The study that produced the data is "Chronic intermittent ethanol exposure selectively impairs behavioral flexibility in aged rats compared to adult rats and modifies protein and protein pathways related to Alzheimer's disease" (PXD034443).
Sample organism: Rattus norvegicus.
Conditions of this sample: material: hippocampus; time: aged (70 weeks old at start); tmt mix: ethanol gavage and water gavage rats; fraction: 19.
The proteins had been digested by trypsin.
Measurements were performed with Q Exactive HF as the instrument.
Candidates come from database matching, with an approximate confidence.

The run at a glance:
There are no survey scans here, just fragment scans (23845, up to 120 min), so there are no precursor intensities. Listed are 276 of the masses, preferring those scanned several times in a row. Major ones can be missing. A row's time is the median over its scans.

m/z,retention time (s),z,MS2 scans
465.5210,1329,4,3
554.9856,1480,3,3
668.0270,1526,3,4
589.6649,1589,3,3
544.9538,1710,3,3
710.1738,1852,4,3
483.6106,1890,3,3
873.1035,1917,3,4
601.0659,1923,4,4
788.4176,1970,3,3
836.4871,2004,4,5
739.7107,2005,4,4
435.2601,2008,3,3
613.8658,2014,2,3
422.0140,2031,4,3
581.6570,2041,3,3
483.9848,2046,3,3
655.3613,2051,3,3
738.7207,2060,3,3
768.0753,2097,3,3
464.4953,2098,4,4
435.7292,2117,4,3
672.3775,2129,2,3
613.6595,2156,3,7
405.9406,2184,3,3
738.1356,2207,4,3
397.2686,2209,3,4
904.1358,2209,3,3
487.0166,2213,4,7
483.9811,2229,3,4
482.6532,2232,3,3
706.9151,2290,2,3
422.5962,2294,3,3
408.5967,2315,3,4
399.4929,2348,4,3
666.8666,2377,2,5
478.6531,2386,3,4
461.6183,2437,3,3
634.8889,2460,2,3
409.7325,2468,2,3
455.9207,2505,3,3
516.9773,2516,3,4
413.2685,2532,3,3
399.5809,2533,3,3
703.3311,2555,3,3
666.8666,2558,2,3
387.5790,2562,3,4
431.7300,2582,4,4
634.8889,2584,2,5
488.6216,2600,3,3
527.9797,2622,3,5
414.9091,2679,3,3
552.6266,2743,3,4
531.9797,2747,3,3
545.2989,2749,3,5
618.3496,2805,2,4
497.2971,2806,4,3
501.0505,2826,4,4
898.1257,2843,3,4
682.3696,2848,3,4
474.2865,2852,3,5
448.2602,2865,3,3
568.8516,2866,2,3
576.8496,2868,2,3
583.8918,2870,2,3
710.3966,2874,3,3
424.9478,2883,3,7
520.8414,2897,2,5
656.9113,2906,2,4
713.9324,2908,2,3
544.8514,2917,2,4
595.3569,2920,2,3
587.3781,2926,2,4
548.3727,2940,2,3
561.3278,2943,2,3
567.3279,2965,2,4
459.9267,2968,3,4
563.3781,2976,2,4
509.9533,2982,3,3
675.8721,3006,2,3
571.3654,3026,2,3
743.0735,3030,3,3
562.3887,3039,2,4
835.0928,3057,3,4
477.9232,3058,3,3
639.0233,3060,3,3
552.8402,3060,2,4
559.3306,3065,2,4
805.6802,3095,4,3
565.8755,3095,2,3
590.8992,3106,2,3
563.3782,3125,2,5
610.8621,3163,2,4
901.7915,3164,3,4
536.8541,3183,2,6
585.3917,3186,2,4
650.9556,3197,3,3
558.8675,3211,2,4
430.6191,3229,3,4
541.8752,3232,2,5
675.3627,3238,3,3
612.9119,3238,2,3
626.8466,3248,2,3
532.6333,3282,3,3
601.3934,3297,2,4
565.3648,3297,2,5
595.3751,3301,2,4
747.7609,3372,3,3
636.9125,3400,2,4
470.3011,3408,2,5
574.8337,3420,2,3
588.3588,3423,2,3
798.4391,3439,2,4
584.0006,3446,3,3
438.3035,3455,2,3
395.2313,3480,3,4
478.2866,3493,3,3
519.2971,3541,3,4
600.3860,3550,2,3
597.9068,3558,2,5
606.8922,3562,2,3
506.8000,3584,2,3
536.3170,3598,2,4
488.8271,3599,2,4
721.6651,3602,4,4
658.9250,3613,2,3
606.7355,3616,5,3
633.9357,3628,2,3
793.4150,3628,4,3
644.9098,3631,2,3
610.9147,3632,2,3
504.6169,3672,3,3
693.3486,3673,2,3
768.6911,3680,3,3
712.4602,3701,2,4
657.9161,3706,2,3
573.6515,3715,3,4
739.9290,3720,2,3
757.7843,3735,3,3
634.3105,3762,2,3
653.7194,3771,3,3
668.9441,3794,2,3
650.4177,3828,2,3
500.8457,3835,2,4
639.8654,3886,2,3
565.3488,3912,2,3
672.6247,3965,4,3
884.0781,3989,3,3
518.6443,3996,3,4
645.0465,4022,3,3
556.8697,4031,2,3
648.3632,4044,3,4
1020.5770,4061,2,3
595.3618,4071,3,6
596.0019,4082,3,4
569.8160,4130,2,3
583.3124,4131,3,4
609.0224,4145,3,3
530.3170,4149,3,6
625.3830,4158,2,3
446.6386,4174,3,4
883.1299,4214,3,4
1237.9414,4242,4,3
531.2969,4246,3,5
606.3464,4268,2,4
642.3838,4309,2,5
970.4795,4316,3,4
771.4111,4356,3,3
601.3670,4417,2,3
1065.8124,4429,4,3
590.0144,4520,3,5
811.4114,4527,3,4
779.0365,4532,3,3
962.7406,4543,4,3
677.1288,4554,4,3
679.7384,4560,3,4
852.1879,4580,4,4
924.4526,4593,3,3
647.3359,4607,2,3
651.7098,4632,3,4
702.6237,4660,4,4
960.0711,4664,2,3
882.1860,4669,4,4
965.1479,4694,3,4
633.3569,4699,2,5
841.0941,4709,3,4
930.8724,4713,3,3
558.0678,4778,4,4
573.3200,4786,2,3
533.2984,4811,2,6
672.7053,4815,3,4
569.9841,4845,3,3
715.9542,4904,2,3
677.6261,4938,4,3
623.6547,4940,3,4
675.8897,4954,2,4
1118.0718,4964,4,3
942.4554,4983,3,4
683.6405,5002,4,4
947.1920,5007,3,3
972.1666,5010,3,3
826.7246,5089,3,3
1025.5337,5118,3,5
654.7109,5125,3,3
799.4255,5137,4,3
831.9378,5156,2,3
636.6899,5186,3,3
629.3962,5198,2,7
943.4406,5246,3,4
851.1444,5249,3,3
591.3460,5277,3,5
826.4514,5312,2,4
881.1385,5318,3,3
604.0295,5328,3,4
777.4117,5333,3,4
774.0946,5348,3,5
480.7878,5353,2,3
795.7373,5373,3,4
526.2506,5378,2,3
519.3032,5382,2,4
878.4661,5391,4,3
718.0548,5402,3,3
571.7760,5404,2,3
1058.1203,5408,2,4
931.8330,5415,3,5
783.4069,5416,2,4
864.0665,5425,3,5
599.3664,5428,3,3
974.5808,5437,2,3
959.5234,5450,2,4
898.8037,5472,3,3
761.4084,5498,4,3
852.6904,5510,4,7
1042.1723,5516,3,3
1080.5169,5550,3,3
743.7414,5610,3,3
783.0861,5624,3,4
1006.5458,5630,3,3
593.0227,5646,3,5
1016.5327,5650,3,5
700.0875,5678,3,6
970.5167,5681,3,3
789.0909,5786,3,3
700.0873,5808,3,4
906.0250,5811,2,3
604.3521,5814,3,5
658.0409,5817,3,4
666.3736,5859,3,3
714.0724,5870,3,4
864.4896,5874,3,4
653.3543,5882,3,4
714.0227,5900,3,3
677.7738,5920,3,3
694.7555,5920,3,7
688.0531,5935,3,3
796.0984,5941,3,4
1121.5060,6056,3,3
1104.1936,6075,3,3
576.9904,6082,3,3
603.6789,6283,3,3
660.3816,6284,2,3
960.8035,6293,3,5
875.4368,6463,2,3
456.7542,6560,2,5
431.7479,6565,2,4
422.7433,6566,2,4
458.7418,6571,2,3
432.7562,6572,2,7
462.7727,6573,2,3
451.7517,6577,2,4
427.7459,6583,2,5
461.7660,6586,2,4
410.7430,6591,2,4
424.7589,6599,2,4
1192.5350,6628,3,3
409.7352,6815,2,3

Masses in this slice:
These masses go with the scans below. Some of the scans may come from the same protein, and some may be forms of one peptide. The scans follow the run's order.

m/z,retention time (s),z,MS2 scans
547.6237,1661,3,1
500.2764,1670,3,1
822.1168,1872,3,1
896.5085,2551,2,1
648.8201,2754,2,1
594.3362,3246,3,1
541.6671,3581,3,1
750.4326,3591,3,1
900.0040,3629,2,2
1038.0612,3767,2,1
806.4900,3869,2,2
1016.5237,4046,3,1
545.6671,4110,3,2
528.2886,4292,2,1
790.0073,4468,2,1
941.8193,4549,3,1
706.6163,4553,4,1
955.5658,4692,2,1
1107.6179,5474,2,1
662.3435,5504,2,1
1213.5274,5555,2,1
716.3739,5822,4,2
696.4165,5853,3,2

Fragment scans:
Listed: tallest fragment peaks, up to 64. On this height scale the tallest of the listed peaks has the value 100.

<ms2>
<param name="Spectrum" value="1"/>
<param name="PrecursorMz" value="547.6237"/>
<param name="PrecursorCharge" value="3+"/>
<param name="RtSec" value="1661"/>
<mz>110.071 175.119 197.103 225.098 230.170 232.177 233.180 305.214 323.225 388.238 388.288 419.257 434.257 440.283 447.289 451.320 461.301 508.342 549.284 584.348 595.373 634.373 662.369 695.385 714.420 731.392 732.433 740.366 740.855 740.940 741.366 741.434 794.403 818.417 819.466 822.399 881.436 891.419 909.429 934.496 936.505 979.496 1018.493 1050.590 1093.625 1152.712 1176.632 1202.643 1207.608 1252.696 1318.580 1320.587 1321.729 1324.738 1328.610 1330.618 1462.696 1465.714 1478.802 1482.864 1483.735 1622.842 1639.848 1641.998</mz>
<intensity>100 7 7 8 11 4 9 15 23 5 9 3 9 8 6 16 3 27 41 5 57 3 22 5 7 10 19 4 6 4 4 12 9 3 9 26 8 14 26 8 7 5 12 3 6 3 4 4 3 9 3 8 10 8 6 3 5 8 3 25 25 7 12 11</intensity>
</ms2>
Peak assignments: H immonium 110.071; y3+ 595.373; b2+ 549.284; y2+ 508.342; b5+ 909.429; b4+ 822.399; b3+ 662.369; y4+ 732.433; y1+ 451.320; whole tag 305.214; b5-H2O+ 891.419; a4+ 794.403; y5+ 819.466; b1+ 434.257; a5+ 881.436; SH internal 225.098; SH-CO internal 197.103; y4-H2O+ 714.420; y6+ 979.496; a3+ 634.373; y8+ 1207.608
Best match: [TMTpro]-EDLC[Carbamidomethyl]SHSGK[TMTpro], probability 99%

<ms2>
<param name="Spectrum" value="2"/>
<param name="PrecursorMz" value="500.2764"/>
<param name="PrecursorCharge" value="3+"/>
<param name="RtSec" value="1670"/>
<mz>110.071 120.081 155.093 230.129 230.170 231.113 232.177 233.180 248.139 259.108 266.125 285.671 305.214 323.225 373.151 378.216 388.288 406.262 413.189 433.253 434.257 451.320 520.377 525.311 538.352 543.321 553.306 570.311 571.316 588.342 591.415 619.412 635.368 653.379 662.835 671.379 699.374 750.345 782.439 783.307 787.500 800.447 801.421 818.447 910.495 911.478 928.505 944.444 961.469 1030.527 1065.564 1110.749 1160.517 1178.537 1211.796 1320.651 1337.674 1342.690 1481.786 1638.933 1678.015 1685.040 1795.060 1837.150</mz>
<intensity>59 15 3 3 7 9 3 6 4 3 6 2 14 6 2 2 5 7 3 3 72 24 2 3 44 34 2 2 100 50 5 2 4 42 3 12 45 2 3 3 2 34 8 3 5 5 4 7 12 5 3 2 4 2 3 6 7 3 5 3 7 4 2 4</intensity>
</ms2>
Peak assignments: b2+ 571.316; b1+ 434.257; H immonium 110.071; b3+ 699.374; y2+ 538.352; y3+ 653.379; y4+ 800.447; a2+ 543.321; y1+ 451.320; F immonium 120.081; whole tag 305.214; a3+ 671.379; b5+ 961.469; a1+ 406.262; b5-NH3+ 944.444; HQ internal 266.125; y5-NH3+ 911.478; y5-H2O+ 910.495; y5+ 928.505; y3-H2O+ 635.368; y6+ 1065.564; y4-H2O+ 782.439; b2-H2O+ 553.306
Best match: [TMTpro]-EHQFDSK[TMTpro], probability 99%

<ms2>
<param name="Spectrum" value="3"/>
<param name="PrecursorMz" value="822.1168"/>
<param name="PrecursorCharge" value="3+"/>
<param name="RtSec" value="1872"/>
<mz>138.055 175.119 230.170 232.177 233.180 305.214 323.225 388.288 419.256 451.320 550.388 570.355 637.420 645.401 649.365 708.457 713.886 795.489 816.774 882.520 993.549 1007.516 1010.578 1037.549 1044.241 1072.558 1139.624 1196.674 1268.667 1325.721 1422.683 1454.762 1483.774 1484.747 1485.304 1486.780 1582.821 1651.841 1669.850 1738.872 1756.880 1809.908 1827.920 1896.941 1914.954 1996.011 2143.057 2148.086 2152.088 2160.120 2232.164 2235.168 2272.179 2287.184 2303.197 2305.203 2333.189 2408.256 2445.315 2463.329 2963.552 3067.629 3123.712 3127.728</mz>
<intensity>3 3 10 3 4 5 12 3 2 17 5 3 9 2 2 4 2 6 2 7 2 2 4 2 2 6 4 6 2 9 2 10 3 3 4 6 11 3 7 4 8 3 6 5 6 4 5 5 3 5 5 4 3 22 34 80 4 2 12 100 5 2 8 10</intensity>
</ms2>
Peak assignments: y1+ 451.320; b8+ 1582.821; b7+ 1454.762; b6+ 1325.721; y3+ 637.420; b10+ 1756.880; y6+ 882.520; b9+ 1669.850; b12+ 1914.954; b5+ 1196.674; b11+ 1827.920; y5+ 795.489; y2+ 550.388; b12-H2O+ 1896.941; whole tag 305.214; y4+ 708.457; y8+ 1139.624; y7+ 1010.578; b10-H2O+ 1738.872; b13-H2O+ 1996.011; b9-H2O+ 1651.841; b11-H2O+ 1809.908; y11+ 1484.747; b13++ 1007.516; y9+ 1268.667; b1+ 419.256; y7-NH3+ 993.549
Best match: [TMTpro]-NEK[TMTpro]SEEEQSSASVK[TMTpro], probability 99%

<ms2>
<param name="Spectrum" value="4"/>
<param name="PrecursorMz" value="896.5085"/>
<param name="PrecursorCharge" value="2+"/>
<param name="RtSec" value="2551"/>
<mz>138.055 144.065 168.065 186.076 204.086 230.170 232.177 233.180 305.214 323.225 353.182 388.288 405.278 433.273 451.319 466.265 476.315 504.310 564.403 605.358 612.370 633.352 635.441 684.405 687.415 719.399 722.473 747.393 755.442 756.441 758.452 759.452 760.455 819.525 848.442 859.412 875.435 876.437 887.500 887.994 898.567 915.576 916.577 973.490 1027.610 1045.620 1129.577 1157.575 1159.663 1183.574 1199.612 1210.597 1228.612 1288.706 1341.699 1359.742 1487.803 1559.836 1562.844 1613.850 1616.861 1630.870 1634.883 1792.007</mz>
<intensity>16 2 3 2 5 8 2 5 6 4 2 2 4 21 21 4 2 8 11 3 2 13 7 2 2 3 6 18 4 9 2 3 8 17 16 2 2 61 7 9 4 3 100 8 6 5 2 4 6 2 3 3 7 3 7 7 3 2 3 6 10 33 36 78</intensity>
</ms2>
Peak assignments: y6+ 916.577; prec+ 1792.007; b5+ 876.437; b1+ 433.273; y1+ 451.319; b4+ 747.393; y5+ 819.525; a5+ 848.442; b3+ 633.352; y2+ 564.403; prec-NH3++ 887.994; b2+ 504.310; b6+ 973.490; y3+ 635.441; y10+ 1359.742; b10+ 1341.699; b9+ 1228.612; prec-H2O++ 887.500; whole tag 305.214; y8+ 1159.663; y7-H2O+ 1027.610; y4+ 722.473; y7+ 1045.620; b8+ 1157.575; PPSAL internal 466.265; a1+ 405.278; y6-H2O+ 898.567; y9+ 1288.706; b9-H2O+ 1210.597; a4+ 719.399; a3+ 605.358; a8+ 1129.577; a2+ 476.315; b5-NH3+ 859.412; PPSA internal 353.182
Best match: [TMTpro]-QAENEPPSALK[TMTpro], probability 99%

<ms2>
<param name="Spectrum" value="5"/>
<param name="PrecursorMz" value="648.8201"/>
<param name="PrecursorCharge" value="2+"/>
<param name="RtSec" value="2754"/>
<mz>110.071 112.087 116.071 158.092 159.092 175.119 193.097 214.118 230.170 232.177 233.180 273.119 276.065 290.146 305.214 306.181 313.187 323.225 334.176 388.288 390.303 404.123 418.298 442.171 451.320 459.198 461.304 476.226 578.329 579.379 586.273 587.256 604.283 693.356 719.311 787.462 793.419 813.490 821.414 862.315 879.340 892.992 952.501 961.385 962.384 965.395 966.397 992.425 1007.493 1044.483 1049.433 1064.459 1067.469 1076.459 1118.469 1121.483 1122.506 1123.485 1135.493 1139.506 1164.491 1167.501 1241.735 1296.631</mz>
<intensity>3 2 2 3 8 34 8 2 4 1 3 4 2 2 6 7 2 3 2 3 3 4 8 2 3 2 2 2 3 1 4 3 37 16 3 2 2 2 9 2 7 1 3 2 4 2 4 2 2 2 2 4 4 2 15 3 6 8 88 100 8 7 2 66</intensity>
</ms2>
Peak assignments: prec+ 1296.631; y4+ 604.283; y1+ 175.119; b3+ 693.356; b4+ 821.414; b1+ 418.298; W immonium 159.092; y6+ 879.340; whole tag 305.214; C[Carbamidomethyl]DQ internal 404.123; y2-NH3+ 273.119; y4-H2O+ 586.273; y4-NH3+ 587.256; y1-NH3+ 158.092; b2+ 578.329; y5+ 719.311; a1+ 390.303; R-NH3 immonium 112.087; a4+ 793.419; y3-NH3+ 459.198; y3+ 476.226; y2+ 290.146; y6-NH3+ 862.315; b5+ 1007.493
Best match: [TMTpro]-IC[Carbamidomethyl]DQWDR, probability 99%

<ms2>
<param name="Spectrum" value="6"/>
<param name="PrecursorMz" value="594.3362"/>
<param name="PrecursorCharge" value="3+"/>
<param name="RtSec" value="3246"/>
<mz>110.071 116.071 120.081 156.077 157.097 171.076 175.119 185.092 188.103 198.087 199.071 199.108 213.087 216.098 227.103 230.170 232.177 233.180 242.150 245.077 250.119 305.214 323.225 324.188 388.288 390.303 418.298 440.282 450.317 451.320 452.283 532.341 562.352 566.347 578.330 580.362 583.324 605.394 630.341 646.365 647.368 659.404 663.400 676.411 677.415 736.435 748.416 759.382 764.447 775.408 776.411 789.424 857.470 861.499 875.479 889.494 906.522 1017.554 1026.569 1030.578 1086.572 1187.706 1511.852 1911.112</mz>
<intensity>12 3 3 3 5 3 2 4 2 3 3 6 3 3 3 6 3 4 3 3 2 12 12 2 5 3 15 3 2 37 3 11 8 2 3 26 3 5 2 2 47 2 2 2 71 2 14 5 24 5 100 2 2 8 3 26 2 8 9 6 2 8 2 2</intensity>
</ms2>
Peak assignments: b4+ 776.411; y3+ 677.415; b3+ 647.368; y1+ 451.320; y2+ 580.362; b5+ 889.494; y4+ 764.447; b1+ 418.298; a4+ 748.416; whole tag 305.214; b2+ 532.341; y2-H2O+ 562.352; a5+ 861.499; b6+ 1017.554; PE-CO internal 199.108; b4-NH3+ 759.382; SP-CO internal 157.097; SP internal 185.092; y5-NH3+ 875.479; LQ internal 242.150; a1+ 390.303; PE internal 227.103; DE internal 245.077; QS-H2O internal 198.087; QS internal 216.098; y3-H2O+ 659.404; b3-NH3+ 630.341; b7-H2O+ 1086.572; QS-CO internal 188.103
Best match: [TMTpro]-LNDELQSPEK[TMTpro], probability 99%

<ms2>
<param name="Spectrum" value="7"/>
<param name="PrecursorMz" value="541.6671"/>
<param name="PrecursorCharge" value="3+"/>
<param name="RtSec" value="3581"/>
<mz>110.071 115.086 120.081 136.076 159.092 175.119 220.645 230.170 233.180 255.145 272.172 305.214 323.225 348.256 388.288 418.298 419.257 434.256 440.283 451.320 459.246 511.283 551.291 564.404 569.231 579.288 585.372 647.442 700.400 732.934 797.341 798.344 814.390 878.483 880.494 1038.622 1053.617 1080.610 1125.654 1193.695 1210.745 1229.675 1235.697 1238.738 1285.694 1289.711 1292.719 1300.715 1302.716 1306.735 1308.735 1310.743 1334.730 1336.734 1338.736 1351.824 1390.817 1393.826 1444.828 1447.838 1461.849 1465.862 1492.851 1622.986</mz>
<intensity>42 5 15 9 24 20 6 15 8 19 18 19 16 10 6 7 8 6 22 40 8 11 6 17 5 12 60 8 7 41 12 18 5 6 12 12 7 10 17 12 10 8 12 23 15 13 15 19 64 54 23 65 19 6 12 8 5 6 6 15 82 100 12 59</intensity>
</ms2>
Peak assignments: y5+ 585.372; prec+ 1622.986; W immonium 159.092; b5+ 1238.738; y1+ 175.119; y2-NH3+ 255.145; whole tag 305.214; y2+ 272.172; b4+ 1125.654; b3+ 1038.622; a5+ 1210.745; b6+ 1351.824; y6+ 700.400
Best match: [TMTpro]-WK[TMTpro]DSLIPR, probability 99%

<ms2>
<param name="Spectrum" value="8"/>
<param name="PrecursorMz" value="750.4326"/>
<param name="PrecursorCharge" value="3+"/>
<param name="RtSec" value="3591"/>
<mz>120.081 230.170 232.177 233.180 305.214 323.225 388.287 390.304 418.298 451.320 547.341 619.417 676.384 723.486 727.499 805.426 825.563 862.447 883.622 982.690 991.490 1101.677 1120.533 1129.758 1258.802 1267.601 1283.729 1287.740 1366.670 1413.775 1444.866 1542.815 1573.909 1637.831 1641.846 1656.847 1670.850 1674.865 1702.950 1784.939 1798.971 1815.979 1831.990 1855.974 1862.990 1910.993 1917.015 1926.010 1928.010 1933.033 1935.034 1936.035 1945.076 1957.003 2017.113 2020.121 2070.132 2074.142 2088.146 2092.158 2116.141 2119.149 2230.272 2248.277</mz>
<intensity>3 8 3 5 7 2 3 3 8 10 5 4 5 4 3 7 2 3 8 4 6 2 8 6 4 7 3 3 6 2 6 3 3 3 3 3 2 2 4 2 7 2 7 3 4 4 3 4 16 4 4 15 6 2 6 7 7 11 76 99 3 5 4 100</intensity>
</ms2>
Peak assignments: y1+ 451.320; b7+ 1120.533; y2+ 883.622; b1+ 418.298; b10+ 1798.971; b4+ 805.426; whole tag 305.214; b8+ 1267.601; y10+ 1831.990; b9+ 1366.670; y7+ 1444.866; b6+ 991.490; y4+ 1129.758; b3+ 676.384; b2+ 547.341; y3+ 982.690; y5+ 1258.802; y9+ 1702.950; y8+ 1573.909; a1+ 390.304; b5+ 862.447; F immonium 120.081
Best match: [TMTpro]-LEEEGEEFVK[TMTpro]K[TMTpro], probability 99%

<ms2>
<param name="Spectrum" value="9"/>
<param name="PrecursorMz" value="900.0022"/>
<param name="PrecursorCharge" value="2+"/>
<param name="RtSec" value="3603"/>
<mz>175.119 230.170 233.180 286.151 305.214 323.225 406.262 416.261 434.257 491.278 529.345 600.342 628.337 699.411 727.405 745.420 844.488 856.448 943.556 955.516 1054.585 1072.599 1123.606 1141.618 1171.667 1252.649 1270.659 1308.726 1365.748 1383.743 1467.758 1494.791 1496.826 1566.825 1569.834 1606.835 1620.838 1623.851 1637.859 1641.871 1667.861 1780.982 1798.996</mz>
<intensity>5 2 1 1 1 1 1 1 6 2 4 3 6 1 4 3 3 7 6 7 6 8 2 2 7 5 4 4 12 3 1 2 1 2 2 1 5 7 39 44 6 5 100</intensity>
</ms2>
Peak assignments: prec+ 1798.996; y12+ 1365.748; y9+ 1072.599; b5+ 856.448; y10+ 1171.667; b6+ 955.516; b1+ 434.257; b7+ 1054.585; y8+ 943.556; b3+ 628.337; y1+ 175.119; b9-H2O+ 1252.649; b9+ 1270.659; y4+ 529.345; y11+ 1308.726; b4+ 727.405; y7+ 844.488; b10+ 1383.743; y6+ 745.420; a3+ 600.342; b2+ 491.278; b8-H2O+ 1123.606; b8+ 1141.618; whole tag 305.214; a1+ 406.262; a4+ 699.411; y2-NH3+ 286.151; b11+ 1496.826; y3+ 416.261
Best match: [TMTpro]-EGHVEVVSELLQR, probability 99%

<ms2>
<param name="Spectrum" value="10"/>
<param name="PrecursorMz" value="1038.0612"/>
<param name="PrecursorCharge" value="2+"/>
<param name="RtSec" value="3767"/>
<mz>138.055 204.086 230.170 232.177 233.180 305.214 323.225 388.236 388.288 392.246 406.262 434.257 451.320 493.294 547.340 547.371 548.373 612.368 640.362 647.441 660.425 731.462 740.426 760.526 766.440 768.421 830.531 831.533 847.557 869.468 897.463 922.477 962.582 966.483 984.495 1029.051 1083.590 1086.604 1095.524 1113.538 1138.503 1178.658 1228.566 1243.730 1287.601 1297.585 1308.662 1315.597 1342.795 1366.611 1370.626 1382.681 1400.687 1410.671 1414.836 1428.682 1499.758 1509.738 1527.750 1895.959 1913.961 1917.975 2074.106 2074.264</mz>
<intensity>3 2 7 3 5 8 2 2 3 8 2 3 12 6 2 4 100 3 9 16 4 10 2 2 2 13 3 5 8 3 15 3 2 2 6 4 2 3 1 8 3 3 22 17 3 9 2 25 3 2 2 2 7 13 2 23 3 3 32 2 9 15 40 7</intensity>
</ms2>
Peak assignments: y2+ 548.373; b11+ 1527.750; b9+ 1315.597; b10+ 1428.682; b8+ 1228.566; y3+ 647.441; b5+ 897.463; b10-H2O+ 1410.671; b4+ 768.421; y1+ 451.320; b3+ 640.362; b9-H2O+ 1297.585; b1+ 392.246; whole tag 305.214; y5+ 847.557; b7+ 1113.538; a10+ 1400.687; b6+ 984.495; b2+ 493.294; prec-H2O++ 1029.051; y5-NH3+ 830.531; y8+ 1178.658; a5+ 869.468; a3+ 612.368; a9+ 1287.601; a11+ 1499.758; b11-H2O+ 1509.738; a4+ 740.426; b6-H2O+ 966.483; y4+ 760.526; y6+ 962.582; b7-H2O+ 1095.524
Best match: [TMTpro]-STFQESEDSIVPK[TMTpro], probability 99%

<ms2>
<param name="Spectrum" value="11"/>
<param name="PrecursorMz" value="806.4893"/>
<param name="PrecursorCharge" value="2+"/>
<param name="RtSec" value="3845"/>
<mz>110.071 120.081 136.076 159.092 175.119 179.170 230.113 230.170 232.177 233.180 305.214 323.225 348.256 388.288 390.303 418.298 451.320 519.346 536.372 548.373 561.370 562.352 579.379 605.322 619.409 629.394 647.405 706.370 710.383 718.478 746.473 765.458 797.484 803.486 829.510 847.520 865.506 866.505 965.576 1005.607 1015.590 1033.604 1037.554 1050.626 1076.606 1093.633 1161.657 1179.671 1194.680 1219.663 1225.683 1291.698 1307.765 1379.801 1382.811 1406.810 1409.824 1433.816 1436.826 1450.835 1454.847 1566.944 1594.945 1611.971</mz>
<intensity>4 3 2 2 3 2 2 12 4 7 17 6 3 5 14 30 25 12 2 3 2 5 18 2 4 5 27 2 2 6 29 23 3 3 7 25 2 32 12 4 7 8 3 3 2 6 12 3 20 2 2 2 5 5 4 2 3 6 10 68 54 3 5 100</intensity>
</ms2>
Peak assignments: prec+ 1611.971; y4+ 866.505; b1+ 418.298; b4+ 746.473; b3+ 647.405; y1+ 451.320; b5+ 847.520; y3+ 765.458; y7+ 1194.680; y2+ 579.379; whole tag 305.214; a1+ 390.303; b7+ 1161.657; b2+ 519.346; y5+ 965.576; b6+ 1033.604; b5-H2O+ 829.510; b6-H2O+ 1015.590; a4+ 718.478; y6+ 1093.633; y2-NH3+ 562.352; b3-H2O+ 629.394; a6+ 1005.607; a3+ 619.409; prec-H2O++ 797.484; W immonium 159.092; TQ internal 230.113; y6-NH3+ 1076.606; y2-H2O+ 561.370
Best match: [TMTpro]-ITQVTWQK[TMTpro], probability 99%

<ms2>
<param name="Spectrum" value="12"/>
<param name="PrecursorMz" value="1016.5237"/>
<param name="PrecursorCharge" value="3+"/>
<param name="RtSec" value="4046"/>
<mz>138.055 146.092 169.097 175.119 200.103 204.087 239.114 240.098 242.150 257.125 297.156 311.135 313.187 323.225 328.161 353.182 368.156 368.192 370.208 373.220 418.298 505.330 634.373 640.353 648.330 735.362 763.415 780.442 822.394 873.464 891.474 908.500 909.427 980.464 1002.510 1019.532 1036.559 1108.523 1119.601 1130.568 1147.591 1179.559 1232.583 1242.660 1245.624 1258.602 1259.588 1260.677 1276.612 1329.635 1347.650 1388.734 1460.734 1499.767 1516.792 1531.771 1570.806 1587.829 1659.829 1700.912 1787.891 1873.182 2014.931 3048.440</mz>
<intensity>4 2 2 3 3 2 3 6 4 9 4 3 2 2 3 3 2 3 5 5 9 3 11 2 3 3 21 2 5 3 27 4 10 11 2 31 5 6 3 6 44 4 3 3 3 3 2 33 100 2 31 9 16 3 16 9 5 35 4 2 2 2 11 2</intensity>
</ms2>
Peak assignments: y13+ 1276.612; b7+ 1147.591; b11+ 1587.829; b8+ 1260.677; y14+ 1347.650; b6+ 1019.532; b5+ 891.474; b4+ 763.415; b10+ 1516.792; y15+ 1460.734; b3+ 634.373; y10+ 980.464; y9+ 909.427; b9+ 1388.734; QQ internal 257.125; y16+ 1531.771; b1+ 418.298; y11+ 1108.523; b7-NH3+ 1130.568; y3+ 373.220; b11-NH3+ 1570.806; QQL internal 370.208; y8+ 822.394; PAQ internal 297.156; y17+ 1659.829; y12+ 1179.559; QL internal 242.150; b2+ 505.330; y1+ 175.119; y7+ 735.362; QA internal 200.103; b10-NH3+ 1499.767; QQA internal 328.161; a7+ 1119.601; y13-H2O+ 1258.602; y6+ 648.330; APAQ internal 368.192; b8-H2O+ 1242.660; b5-H2O+ 873.464; QAL internal 313.187; y13-NH3+ 1259.588; y18+ 1787.891; b12+ 1700.912; AP internal 169.097; y14-H2O+ 1329.635; b6-NH3+ 1002.510
Best match: [TMTpro]-ISEEQQQLQQALAPAQASSSSSTPTR, probability 99%

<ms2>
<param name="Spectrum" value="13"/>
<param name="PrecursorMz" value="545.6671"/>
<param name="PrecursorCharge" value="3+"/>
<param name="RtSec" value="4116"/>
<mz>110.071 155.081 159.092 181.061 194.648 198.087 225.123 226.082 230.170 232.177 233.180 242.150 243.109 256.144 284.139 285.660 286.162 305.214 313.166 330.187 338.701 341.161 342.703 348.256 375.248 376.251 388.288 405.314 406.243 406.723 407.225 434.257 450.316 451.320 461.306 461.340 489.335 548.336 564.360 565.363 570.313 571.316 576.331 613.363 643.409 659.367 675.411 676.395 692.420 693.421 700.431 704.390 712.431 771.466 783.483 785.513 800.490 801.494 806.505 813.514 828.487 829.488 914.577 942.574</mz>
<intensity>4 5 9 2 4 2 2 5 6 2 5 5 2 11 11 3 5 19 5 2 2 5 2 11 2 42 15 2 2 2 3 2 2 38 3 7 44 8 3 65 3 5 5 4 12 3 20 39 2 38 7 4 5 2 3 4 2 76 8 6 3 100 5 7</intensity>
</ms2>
Peak assignments: b5+ 829.488; a5+ 801.494; y2+ 565.363; b2+ 489.335; b1+ 376.251; y3-NH3+ 676.395; y1+ 451.320; y3+ 693.421; y3-H2O+ 675.411; whole tag 305.214; b4+ 643.409; PW internal 284.139; a1+ 348.256; PW-CO internal 256.144; W immonium 159.092; y4+ 806.505; y2-NH3+ 548.336; a2+ 461.340; b6+ 942.574; GP internal 155.081; IQ internal 242.150; GPW internal 341.161; a6+ 914.577; y3-NH3++ 338.701; QN internal 243.109
Best match: [TMTpro]-AIGPWIQNK[TMTpro], probability 99%

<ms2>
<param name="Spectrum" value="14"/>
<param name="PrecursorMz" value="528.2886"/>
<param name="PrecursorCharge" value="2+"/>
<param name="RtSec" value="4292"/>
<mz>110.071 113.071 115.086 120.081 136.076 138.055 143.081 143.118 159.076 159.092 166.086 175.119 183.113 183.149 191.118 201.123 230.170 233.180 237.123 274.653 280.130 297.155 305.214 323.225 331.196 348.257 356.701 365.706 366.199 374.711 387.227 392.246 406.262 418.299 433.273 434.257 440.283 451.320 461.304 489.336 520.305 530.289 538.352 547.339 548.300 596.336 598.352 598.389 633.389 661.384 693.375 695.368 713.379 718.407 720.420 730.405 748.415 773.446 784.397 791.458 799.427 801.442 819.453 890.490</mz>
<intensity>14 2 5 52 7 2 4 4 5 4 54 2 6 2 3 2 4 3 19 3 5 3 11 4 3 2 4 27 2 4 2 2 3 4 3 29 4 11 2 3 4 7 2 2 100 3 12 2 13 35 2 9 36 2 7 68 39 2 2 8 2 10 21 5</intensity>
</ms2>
Peak assignments: b2+ 548.300; b4-H2O+ 730.405; y1+ 166.086; F immonium 120.081; b4+ 748.415; b3+ 661.384; b1+ 434.257; b5+ 819.453; y2+ 237.123; a3+ 633.389; whole tag 305.214; b5-H2O+ 801.442; a5+ 791.458; a4+ 720.420; b2-H2O+ 530.289; LS-H2O internal 183.113; b6+ 890.490; AA-CO internal 115.086; SA internal 159.076; AA internal 143.081; a2+ 520.305; a1+ 406.262; LS internal 201.123
Best match: [TMTpro]-ENLSAAF, probability 99%

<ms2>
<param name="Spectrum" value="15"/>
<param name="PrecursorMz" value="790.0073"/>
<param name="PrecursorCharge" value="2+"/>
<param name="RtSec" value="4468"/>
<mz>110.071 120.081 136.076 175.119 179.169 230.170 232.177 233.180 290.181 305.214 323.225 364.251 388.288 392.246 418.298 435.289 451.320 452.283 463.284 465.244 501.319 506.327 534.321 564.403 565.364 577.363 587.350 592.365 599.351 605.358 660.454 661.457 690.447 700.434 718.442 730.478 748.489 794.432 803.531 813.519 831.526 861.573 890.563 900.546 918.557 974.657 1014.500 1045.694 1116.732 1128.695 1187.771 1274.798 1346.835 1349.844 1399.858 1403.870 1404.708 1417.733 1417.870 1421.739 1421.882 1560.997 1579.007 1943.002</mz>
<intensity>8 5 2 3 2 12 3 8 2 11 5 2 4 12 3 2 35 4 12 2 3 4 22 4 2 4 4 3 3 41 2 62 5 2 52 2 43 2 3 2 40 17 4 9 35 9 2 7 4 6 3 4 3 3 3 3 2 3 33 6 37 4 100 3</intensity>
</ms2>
Peak assignments: prec+ 1579.007; y3+ 661.457; b5+ 718.442; y4+ 748.489; b4+ 605.358; b6+ 831.526; y1+ 451.320; b7+ 918.557; b3+ 534.321; y5+ 861.573; b1+ 392.246; b2+ 463.284; whole tag 305.214; b7-H2O+ 900.546; y6+ 974.657; y7+ 1045.694; b9+ 1128.695; a5+ 690.447; y8+ 1116.732; b4-H2O+ 587.350; y2+ 564.403; a7+ 890.563; a4+ 577.363; a3+ 506.327; a6+ 803.531; y9+ 1187.771; a2+ 435.289; b6-H2O+ 813.519; b5-H2O+ 700.434; y4-H2O+ 730.478; a1+ 364.251
Best match: [TMTpro]-SAAALLSPIK[TMTpro], probability 99%

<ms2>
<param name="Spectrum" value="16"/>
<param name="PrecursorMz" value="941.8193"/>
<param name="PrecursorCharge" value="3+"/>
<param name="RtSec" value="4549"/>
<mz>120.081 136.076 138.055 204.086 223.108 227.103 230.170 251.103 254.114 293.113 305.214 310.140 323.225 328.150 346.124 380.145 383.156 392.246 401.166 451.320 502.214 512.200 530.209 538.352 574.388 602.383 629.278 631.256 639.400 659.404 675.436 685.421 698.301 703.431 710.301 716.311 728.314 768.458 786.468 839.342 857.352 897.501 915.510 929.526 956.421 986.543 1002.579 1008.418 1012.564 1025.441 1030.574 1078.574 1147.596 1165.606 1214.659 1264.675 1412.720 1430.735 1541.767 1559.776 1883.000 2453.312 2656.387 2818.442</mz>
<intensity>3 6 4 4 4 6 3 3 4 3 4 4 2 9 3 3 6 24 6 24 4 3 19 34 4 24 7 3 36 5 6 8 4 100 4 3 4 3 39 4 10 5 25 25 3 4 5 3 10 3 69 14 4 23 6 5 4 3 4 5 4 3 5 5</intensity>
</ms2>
Peak assignments: b4+ 703.431; b7+ 1030.574; y4+ 786.468; y3+ 639.400; y2+ 538.352; y5+ 915.510; b6+ 929.526; b3+ 602.383; b1+ 392.246; y1+ 451.320; y7+ 1165.606; PSSEE internal 530.209; y6+ 1078.574; b7-H2O+ 1012.564; TPE internal 328.150; b4-H2O+ 685.421; PSSEEV internal 629.278; Y immonium 136.076; a4+ 675.436; PSSE internal 401.166; PE internal 227.103; b9+ 1214.659; b12+ 1559.776; y8+ 1264.675; a7+ 1002.579; y5-H2O+ 897.501; SY-CO internal 223.108; a3+ 574.388; whole tag 305.214; b12-H2O+ 1541.767; y7-H2O+ 1147.596; TPE-H2O internal 310.140; b11-H2O+ 1412.720; SEE internal 346.124; y4-H2O+ 768.458; YE internal 293.113; SY internal 251.103; b11+ 1430.735; SYE internal 380.145; F immonium 120.081
Best match: [TMTpro]-SPLTPETPSSEEVSYEFTSK[TMTpro], probability 99%

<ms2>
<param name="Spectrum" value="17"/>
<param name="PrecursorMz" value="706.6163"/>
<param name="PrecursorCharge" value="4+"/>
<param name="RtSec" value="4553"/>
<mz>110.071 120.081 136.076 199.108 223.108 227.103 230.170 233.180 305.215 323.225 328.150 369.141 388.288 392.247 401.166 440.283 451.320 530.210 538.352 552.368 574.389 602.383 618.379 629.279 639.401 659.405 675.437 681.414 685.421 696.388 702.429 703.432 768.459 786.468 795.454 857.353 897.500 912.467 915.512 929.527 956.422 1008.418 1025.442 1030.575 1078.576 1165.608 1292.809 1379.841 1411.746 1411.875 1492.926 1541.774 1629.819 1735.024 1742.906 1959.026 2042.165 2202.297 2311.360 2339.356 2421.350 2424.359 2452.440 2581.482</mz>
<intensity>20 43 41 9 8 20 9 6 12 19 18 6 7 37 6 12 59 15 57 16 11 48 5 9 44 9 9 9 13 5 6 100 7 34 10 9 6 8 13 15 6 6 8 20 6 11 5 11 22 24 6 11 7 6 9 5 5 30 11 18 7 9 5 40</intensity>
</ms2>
The same neutral mass as scan 16, at another charge and at about the same time. The peaks in common include that scan's b7+, y1+, y2+, y3+, y4+, y5+, y6+ and y7+.
Peak assignments: b4+ 703.432; y1+ 451.320; y2+ 538.352; b3+ 602.383; y3+ 639.401; F immonium 120.081; Y immonium 136.076; b1+ 392.247; y4+ 786.468; PE internal 227.103; b7+ 1030.575; TPE internal 328.150; PSSEE internal 530.210; b6+ 929.527; b4-H2O+ 685.421; y5+ 915.512; whole tag 305.215; b12-H2O+ 1541.774; a3+ 574.389; y7+ 1165.608; PSSEEV internal 629.279; TP internal 199.108; a4+ 675.437; y4-H2O+ 768.459; PSSE internal 401.166; y5-H2O+ 897.500; y6+ 1078.576
Best match: [TMTpro]-SPLTPETPSSEEVSYEFTSK[TMTpro], probability 99%

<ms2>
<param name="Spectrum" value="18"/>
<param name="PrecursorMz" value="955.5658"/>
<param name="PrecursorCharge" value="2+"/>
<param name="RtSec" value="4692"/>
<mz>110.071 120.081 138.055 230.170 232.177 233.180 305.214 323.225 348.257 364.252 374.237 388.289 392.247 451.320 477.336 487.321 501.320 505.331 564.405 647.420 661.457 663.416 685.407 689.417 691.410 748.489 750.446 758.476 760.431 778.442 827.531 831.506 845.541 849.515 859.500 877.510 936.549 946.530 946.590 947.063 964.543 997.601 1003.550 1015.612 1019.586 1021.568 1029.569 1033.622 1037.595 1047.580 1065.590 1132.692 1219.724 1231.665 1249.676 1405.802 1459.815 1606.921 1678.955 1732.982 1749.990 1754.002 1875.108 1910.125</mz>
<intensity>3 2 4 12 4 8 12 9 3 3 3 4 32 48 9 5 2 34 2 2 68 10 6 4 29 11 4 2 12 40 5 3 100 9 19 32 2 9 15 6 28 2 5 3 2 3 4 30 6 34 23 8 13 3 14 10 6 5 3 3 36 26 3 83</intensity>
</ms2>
Peak assignments: y5+ 845.541; prec+ 1910.125; y3+ 661.457; y1+ 451.320; b4+ 778.442; b2+ 505.331; b7-H2O+ 1047.580; b1+ 392.247; b5+ 877.510; y7+ 1033.622; b3+ 691.410; b6+ 964.543; b7+ 1065.590; b5-H2O+ 859.500; y6+ 946.590; b9+ 1249.676; y9+ 1219.724; whole tag 305.214; b4-H2O+ 760.431; y4+ 748.489; y10+ 1405.802; a3+ 663.416; a2+ 477.336; b6-H2O+ 946.530; a5+ 849.515; y8+ 1132.692; a7+ 1037.595; b11+ 1459.815; b2-H2O+ 487.321; y5-H2O+ 827.531; a4+ 750.446; b9-H2O+ 1231.665; a1+ 364.252; y7-H2O+ 1015.612; a6+ 936.549; y2+ 564.405
Best match: [TMTpro]-SIWSVSTPSPIK[TMTpro], probability 99%

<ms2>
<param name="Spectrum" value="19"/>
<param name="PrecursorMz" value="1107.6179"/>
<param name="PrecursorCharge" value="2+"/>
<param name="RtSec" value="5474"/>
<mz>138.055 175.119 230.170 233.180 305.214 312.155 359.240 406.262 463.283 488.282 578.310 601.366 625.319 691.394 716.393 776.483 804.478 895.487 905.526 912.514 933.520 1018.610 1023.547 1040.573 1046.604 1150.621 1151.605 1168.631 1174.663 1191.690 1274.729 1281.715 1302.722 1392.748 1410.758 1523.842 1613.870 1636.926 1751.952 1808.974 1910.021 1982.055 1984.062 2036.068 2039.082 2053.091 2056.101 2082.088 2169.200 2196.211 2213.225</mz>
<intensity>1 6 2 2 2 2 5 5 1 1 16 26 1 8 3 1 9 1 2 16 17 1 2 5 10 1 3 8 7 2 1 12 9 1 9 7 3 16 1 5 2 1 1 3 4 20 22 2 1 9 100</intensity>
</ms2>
Peak assignments: y5+ 601.366; b6+ 933.520; b3+ 578.310; y14+ 1636.926; y8+ 912.514; y11+ 1281.715; b7+ 1046.604; b5+ 804.478; y12+ 1410.758; b9+ 1302.722; b4+ 691.394; y10+ 1168.631; b8+ 1174.663; y13+ 1523.842; y1+ 175.119; y16+ 1808.974; y9+ 1040.573; y3+ 359.240; b1+ 406.262; y6+ 716.393; y10-NH3+ 1151.605; b12+ 1613.870; y9-NH3+ 1023.547; whole tag 305.214; a6+ 905.526; PVD internal 312.155; b15-NH3+ 1910.021; y8-NH3+ 895.487; y4+ 488.282; y15+ 1751.952; a5+ 776.483; PVDLEA internal 625.319; a9+ 1274.729; b2+ 463.283; a7+ 1018.610; y12-H2O+ 1392.748; y10-H2O+ 1150.621
Best match: [TMTpro]-TGDLLEIQQPVDLEALR, probability 99%

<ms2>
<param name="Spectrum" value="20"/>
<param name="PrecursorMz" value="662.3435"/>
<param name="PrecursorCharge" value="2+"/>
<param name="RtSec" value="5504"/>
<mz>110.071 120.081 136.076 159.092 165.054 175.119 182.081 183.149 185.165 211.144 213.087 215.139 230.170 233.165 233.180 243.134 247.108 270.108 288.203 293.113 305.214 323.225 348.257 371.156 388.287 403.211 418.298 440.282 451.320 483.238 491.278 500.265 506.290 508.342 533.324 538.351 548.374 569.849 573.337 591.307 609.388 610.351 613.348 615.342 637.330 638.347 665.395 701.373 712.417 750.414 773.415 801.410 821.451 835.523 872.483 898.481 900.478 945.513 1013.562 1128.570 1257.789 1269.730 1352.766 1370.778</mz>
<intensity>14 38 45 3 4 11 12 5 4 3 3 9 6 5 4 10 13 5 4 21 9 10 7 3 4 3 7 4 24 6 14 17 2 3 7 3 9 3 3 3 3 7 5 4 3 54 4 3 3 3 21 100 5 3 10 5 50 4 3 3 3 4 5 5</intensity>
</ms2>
Peak assignments: b4+ 801.410; b3+ 638.347; b5+ 900.478; Y immonium 136.076; F immonium 120.081; a4+ 773.415; y2-H2O+ 293.113; b2+ 491.278; y1+ 182.081; a5+ 872.483; IE internal 243.134; whole tag 305.214; IE-CO internal 215.139; a3+ 610.351; b6+ 1013.562
Best match: [TMTpro]-GEFYVIEY, probability 98%

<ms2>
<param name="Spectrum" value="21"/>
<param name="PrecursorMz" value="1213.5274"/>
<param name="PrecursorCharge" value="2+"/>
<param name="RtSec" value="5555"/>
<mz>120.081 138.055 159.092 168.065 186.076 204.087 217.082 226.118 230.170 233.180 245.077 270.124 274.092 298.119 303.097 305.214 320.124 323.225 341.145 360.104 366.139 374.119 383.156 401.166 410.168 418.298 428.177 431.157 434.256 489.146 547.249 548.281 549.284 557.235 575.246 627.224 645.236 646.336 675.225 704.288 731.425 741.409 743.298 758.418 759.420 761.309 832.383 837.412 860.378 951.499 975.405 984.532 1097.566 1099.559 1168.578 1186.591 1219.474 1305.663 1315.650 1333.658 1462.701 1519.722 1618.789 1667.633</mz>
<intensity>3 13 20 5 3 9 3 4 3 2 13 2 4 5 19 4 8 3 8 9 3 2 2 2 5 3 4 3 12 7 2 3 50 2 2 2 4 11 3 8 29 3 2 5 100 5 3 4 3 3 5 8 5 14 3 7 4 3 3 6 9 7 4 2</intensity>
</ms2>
Peak assignments: b4+ 759.420; b2+ 549.284; a4+ 731.425; W immonium 159.092; b7+ 1099.559; DE internal 245.077; b1+ 434.256; b3+ 646.336; b10+ 1462.701; DED internal 360.104; b6+ 984.532; PQD internal 341.145; y2+ 320.124; PQDSFE internal 704.288; b8+ 1186.591; b11+ 1519.722; DEDE internal 489.146; b9+ 1333.658; b12+ 1618.789; PQ internal 226.118; whole tag 305.214; PQDS internal 428.177; y5-H2O+ 675.225; DE-CO internal 217.082; F immonium 120.081; a9+ 1305.663; b9-H2O+ 1315.650; b8-H2O+ 1168.578; y3-H2O+ 431.157; b4-H2O+ 741.409; PQDSF internal 575.246; EGVD internal 401.166; EDE internal 374.119; y14+ 1667.633
Best match: [TMTpro]-EDPLPQDSFEGVDEDEWD, probability 99%

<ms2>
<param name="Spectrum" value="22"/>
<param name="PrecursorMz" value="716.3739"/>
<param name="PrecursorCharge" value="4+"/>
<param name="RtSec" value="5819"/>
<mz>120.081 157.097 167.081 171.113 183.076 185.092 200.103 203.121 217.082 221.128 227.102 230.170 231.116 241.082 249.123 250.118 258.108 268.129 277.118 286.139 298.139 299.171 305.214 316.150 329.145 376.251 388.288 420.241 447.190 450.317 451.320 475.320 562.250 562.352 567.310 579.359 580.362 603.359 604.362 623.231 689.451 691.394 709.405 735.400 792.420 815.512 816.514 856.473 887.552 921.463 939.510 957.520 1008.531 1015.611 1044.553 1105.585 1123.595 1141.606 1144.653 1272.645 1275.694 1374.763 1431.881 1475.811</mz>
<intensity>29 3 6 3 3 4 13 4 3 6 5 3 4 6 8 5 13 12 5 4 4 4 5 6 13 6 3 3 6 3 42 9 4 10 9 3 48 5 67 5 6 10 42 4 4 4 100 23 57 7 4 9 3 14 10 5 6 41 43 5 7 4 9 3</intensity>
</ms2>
Peak assignments: b5+ 816.514; b3+ 604.362; b6+ 887.552; y2+ 580.362; b8+ 1144.653; y1+ 451.320; y3+ 709.405; y7+ 1141.606; F immonium 120.081; y4+ 856.473; b7+ 1015.611; QE internal 258.108; AQE internal 329.145; AQ internal 200.103; PST-H2O internal 268.129; y3-H2O+ 691.394; y2-H2O+ 562.352; y6+ 1044.553; b2+ 475.320; y5+ 957.520; TF internal 249.123; b9+ 1275.694; y7-H2O+ 1123.595; b1+ 376.251; VTD internal 316.150; TF-CO internal 221.128; PS-H2O internal 167.081; MVTD internal 447.190; FE internal 277.118; y8+ 1272.645; whole tag 305.214; PS internal 185.092; PSTFE internal 562.250; VAQ internal 299.171; MV-CO internal 203.121; y5-H2O+ 939.510; MV internal 231.116; PST internal 286.139; b10+ 1374.763; VTD-H2O internal 298.139; VA internal 171.113; b11+ 1475.811; PS-CO internal 157.097; TD internal 217.082
Best match: [TMTpro]-AVEIVAQEMVTDMPSTFEEK[TMTpro], probability 99%

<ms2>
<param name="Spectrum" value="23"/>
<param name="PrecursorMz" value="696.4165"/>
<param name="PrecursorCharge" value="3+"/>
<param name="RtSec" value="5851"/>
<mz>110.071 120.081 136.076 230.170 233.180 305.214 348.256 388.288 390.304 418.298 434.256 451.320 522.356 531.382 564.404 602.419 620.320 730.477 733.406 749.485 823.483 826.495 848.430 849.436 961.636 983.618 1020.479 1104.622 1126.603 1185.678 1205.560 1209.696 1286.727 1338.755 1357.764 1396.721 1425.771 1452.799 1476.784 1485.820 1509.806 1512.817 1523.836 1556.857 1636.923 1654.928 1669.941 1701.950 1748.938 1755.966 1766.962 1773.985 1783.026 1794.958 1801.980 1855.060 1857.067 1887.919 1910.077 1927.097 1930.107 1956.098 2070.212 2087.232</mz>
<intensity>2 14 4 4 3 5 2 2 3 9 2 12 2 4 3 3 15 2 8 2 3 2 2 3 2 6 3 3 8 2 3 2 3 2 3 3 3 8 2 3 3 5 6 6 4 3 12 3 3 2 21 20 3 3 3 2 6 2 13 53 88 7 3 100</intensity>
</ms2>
Peak assignments: prec+ 2087.232; y1+ 451.320; y13+ 1669.941; b1+ 418.298; b8+ 1126.603; b11+ 1452.799; y12+ 1556.857; b12+ 1523.836; whole tag 305.214; b13+ 1636.923; b2+ 531.382; y11+ 1485.820; y10+ 1357.764; a1+ 390.304; y2+ 564.404; b3+ 602.419; y9+ 1286.727; b4+ 730.477; y6+ 961.636; y4+ 749.485; y8+ 1185.678; b10+ 1338.755
Best match: [TMTpro]-ILAQATSDLVNAIK[TMTpro] with a sodium ion in place of a proton (+21.982 Da); the site is not settled, probability 90%

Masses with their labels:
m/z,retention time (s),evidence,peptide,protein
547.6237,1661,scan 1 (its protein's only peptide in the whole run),[TMTpro]-EDLC[Carbamidomethyl]SHSGK[TMTpro],Rasa2 (rests on one peptide)
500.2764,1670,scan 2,[TMTpro]-EHQFDSK[TMTpro],Ank3
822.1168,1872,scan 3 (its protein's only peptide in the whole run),[TMTpro]-NEK[TMTpro]SEEEQSSASVK[TMTpro],Hnrnpc (rests on one peptide)
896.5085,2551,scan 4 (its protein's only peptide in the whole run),[TMTpro]-QAENEPPSALK[TMTpro],Scg2 (rests on one peptide)
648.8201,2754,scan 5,[TMTpro]-IC[Carbamidomethyl]DQWDR,Actn2
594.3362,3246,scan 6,[TMTpro]-LNDELQSPEK[TMTpro],Ank3
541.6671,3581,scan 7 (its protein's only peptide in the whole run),[TMTpro]-WK[TMTpro]DSLIPR,Serpina3l (rests on one peptide)
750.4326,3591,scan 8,[TMTpro]-LEEEGEEFVK[TMTpro]K[TMTpro],Scp2
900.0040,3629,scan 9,[TMTpro]-EGHVEVVSELLQR,Ank3
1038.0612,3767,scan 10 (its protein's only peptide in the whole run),[TMTpro]-STFQESEDSIVPK[TMTpro],Sphkap (rests on one peptide)
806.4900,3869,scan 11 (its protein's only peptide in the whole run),[TMTpro]-ITQVTWQK[TMTpro],Nectin1 (rests on one peptide)
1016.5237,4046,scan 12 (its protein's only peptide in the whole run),[TMTpro]-ISEEQQQLQQALAPAQASSSSSTPTR,Golga4 (rests on one peptide)
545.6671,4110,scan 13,[TMTpro]-AIGPWIQNK[TMTpro],Actn2
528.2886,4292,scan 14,[TMTpro]-ENLSAAF,Gspt1
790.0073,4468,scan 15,[TMTpro]-SAAALLSPIK[TMTpro],Ank3
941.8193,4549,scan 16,[TMTpro]-SPLTPETPSSEEVSYEFTSK[TMTpro],Ank3
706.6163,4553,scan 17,[TMTpro]-SPLTPETPSSEEVSYEFTSK[TMTpro],Ank3
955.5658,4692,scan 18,[TMTpro]-SIWSVSTPSPIK[TMTpro],Ank3
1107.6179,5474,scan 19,[TMTpro]-TGDLLEIQQPVDLEALR,Oplah
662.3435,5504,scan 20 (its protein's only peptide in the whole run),[TMTpro]-GEFYVIEY,Fxr1 (or a close relative) (rests on one peptide)
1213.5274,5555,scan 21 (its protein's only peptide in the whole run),[TMTpro]-EDPLPQDSFEGVDEDEWD,Coro7 (rests on one peptide)
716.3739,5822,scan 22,[TMTpro]-AVEIVAQEMVTDMPSTFEEK[TMTpro],Scp2
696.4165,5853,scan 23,[TMTpro]-ILAQATSDLVNAIK[TMTpro] with a sodium ion in place of a proton (+21.982 Da); the site is not settled,Tln1

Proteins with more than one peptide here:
- Scans 2, 6, 9, 15, 16, 17 and 18: 6 peptides of Ankyrin 3 (Ank3, A0ABK0M8U1). These scans cover residues 67-79, 1051-1057, 1500-1511, 1810-1819, 2556-2565 and 3110-3129 of its 4292 residues.
- Scans 5 and 13: 2 peptides of Actinin alpha 2 (Actn2, A0A8I6ARF4). These scans cover residues 560-566 and 722-730 of its 968 residues.
- Scans 8 and 22: 2 peptides of Sterol carrier protein 2 (Scp2, P11915). These scans cover residues 251-270 and 444-454 of its 547 residues.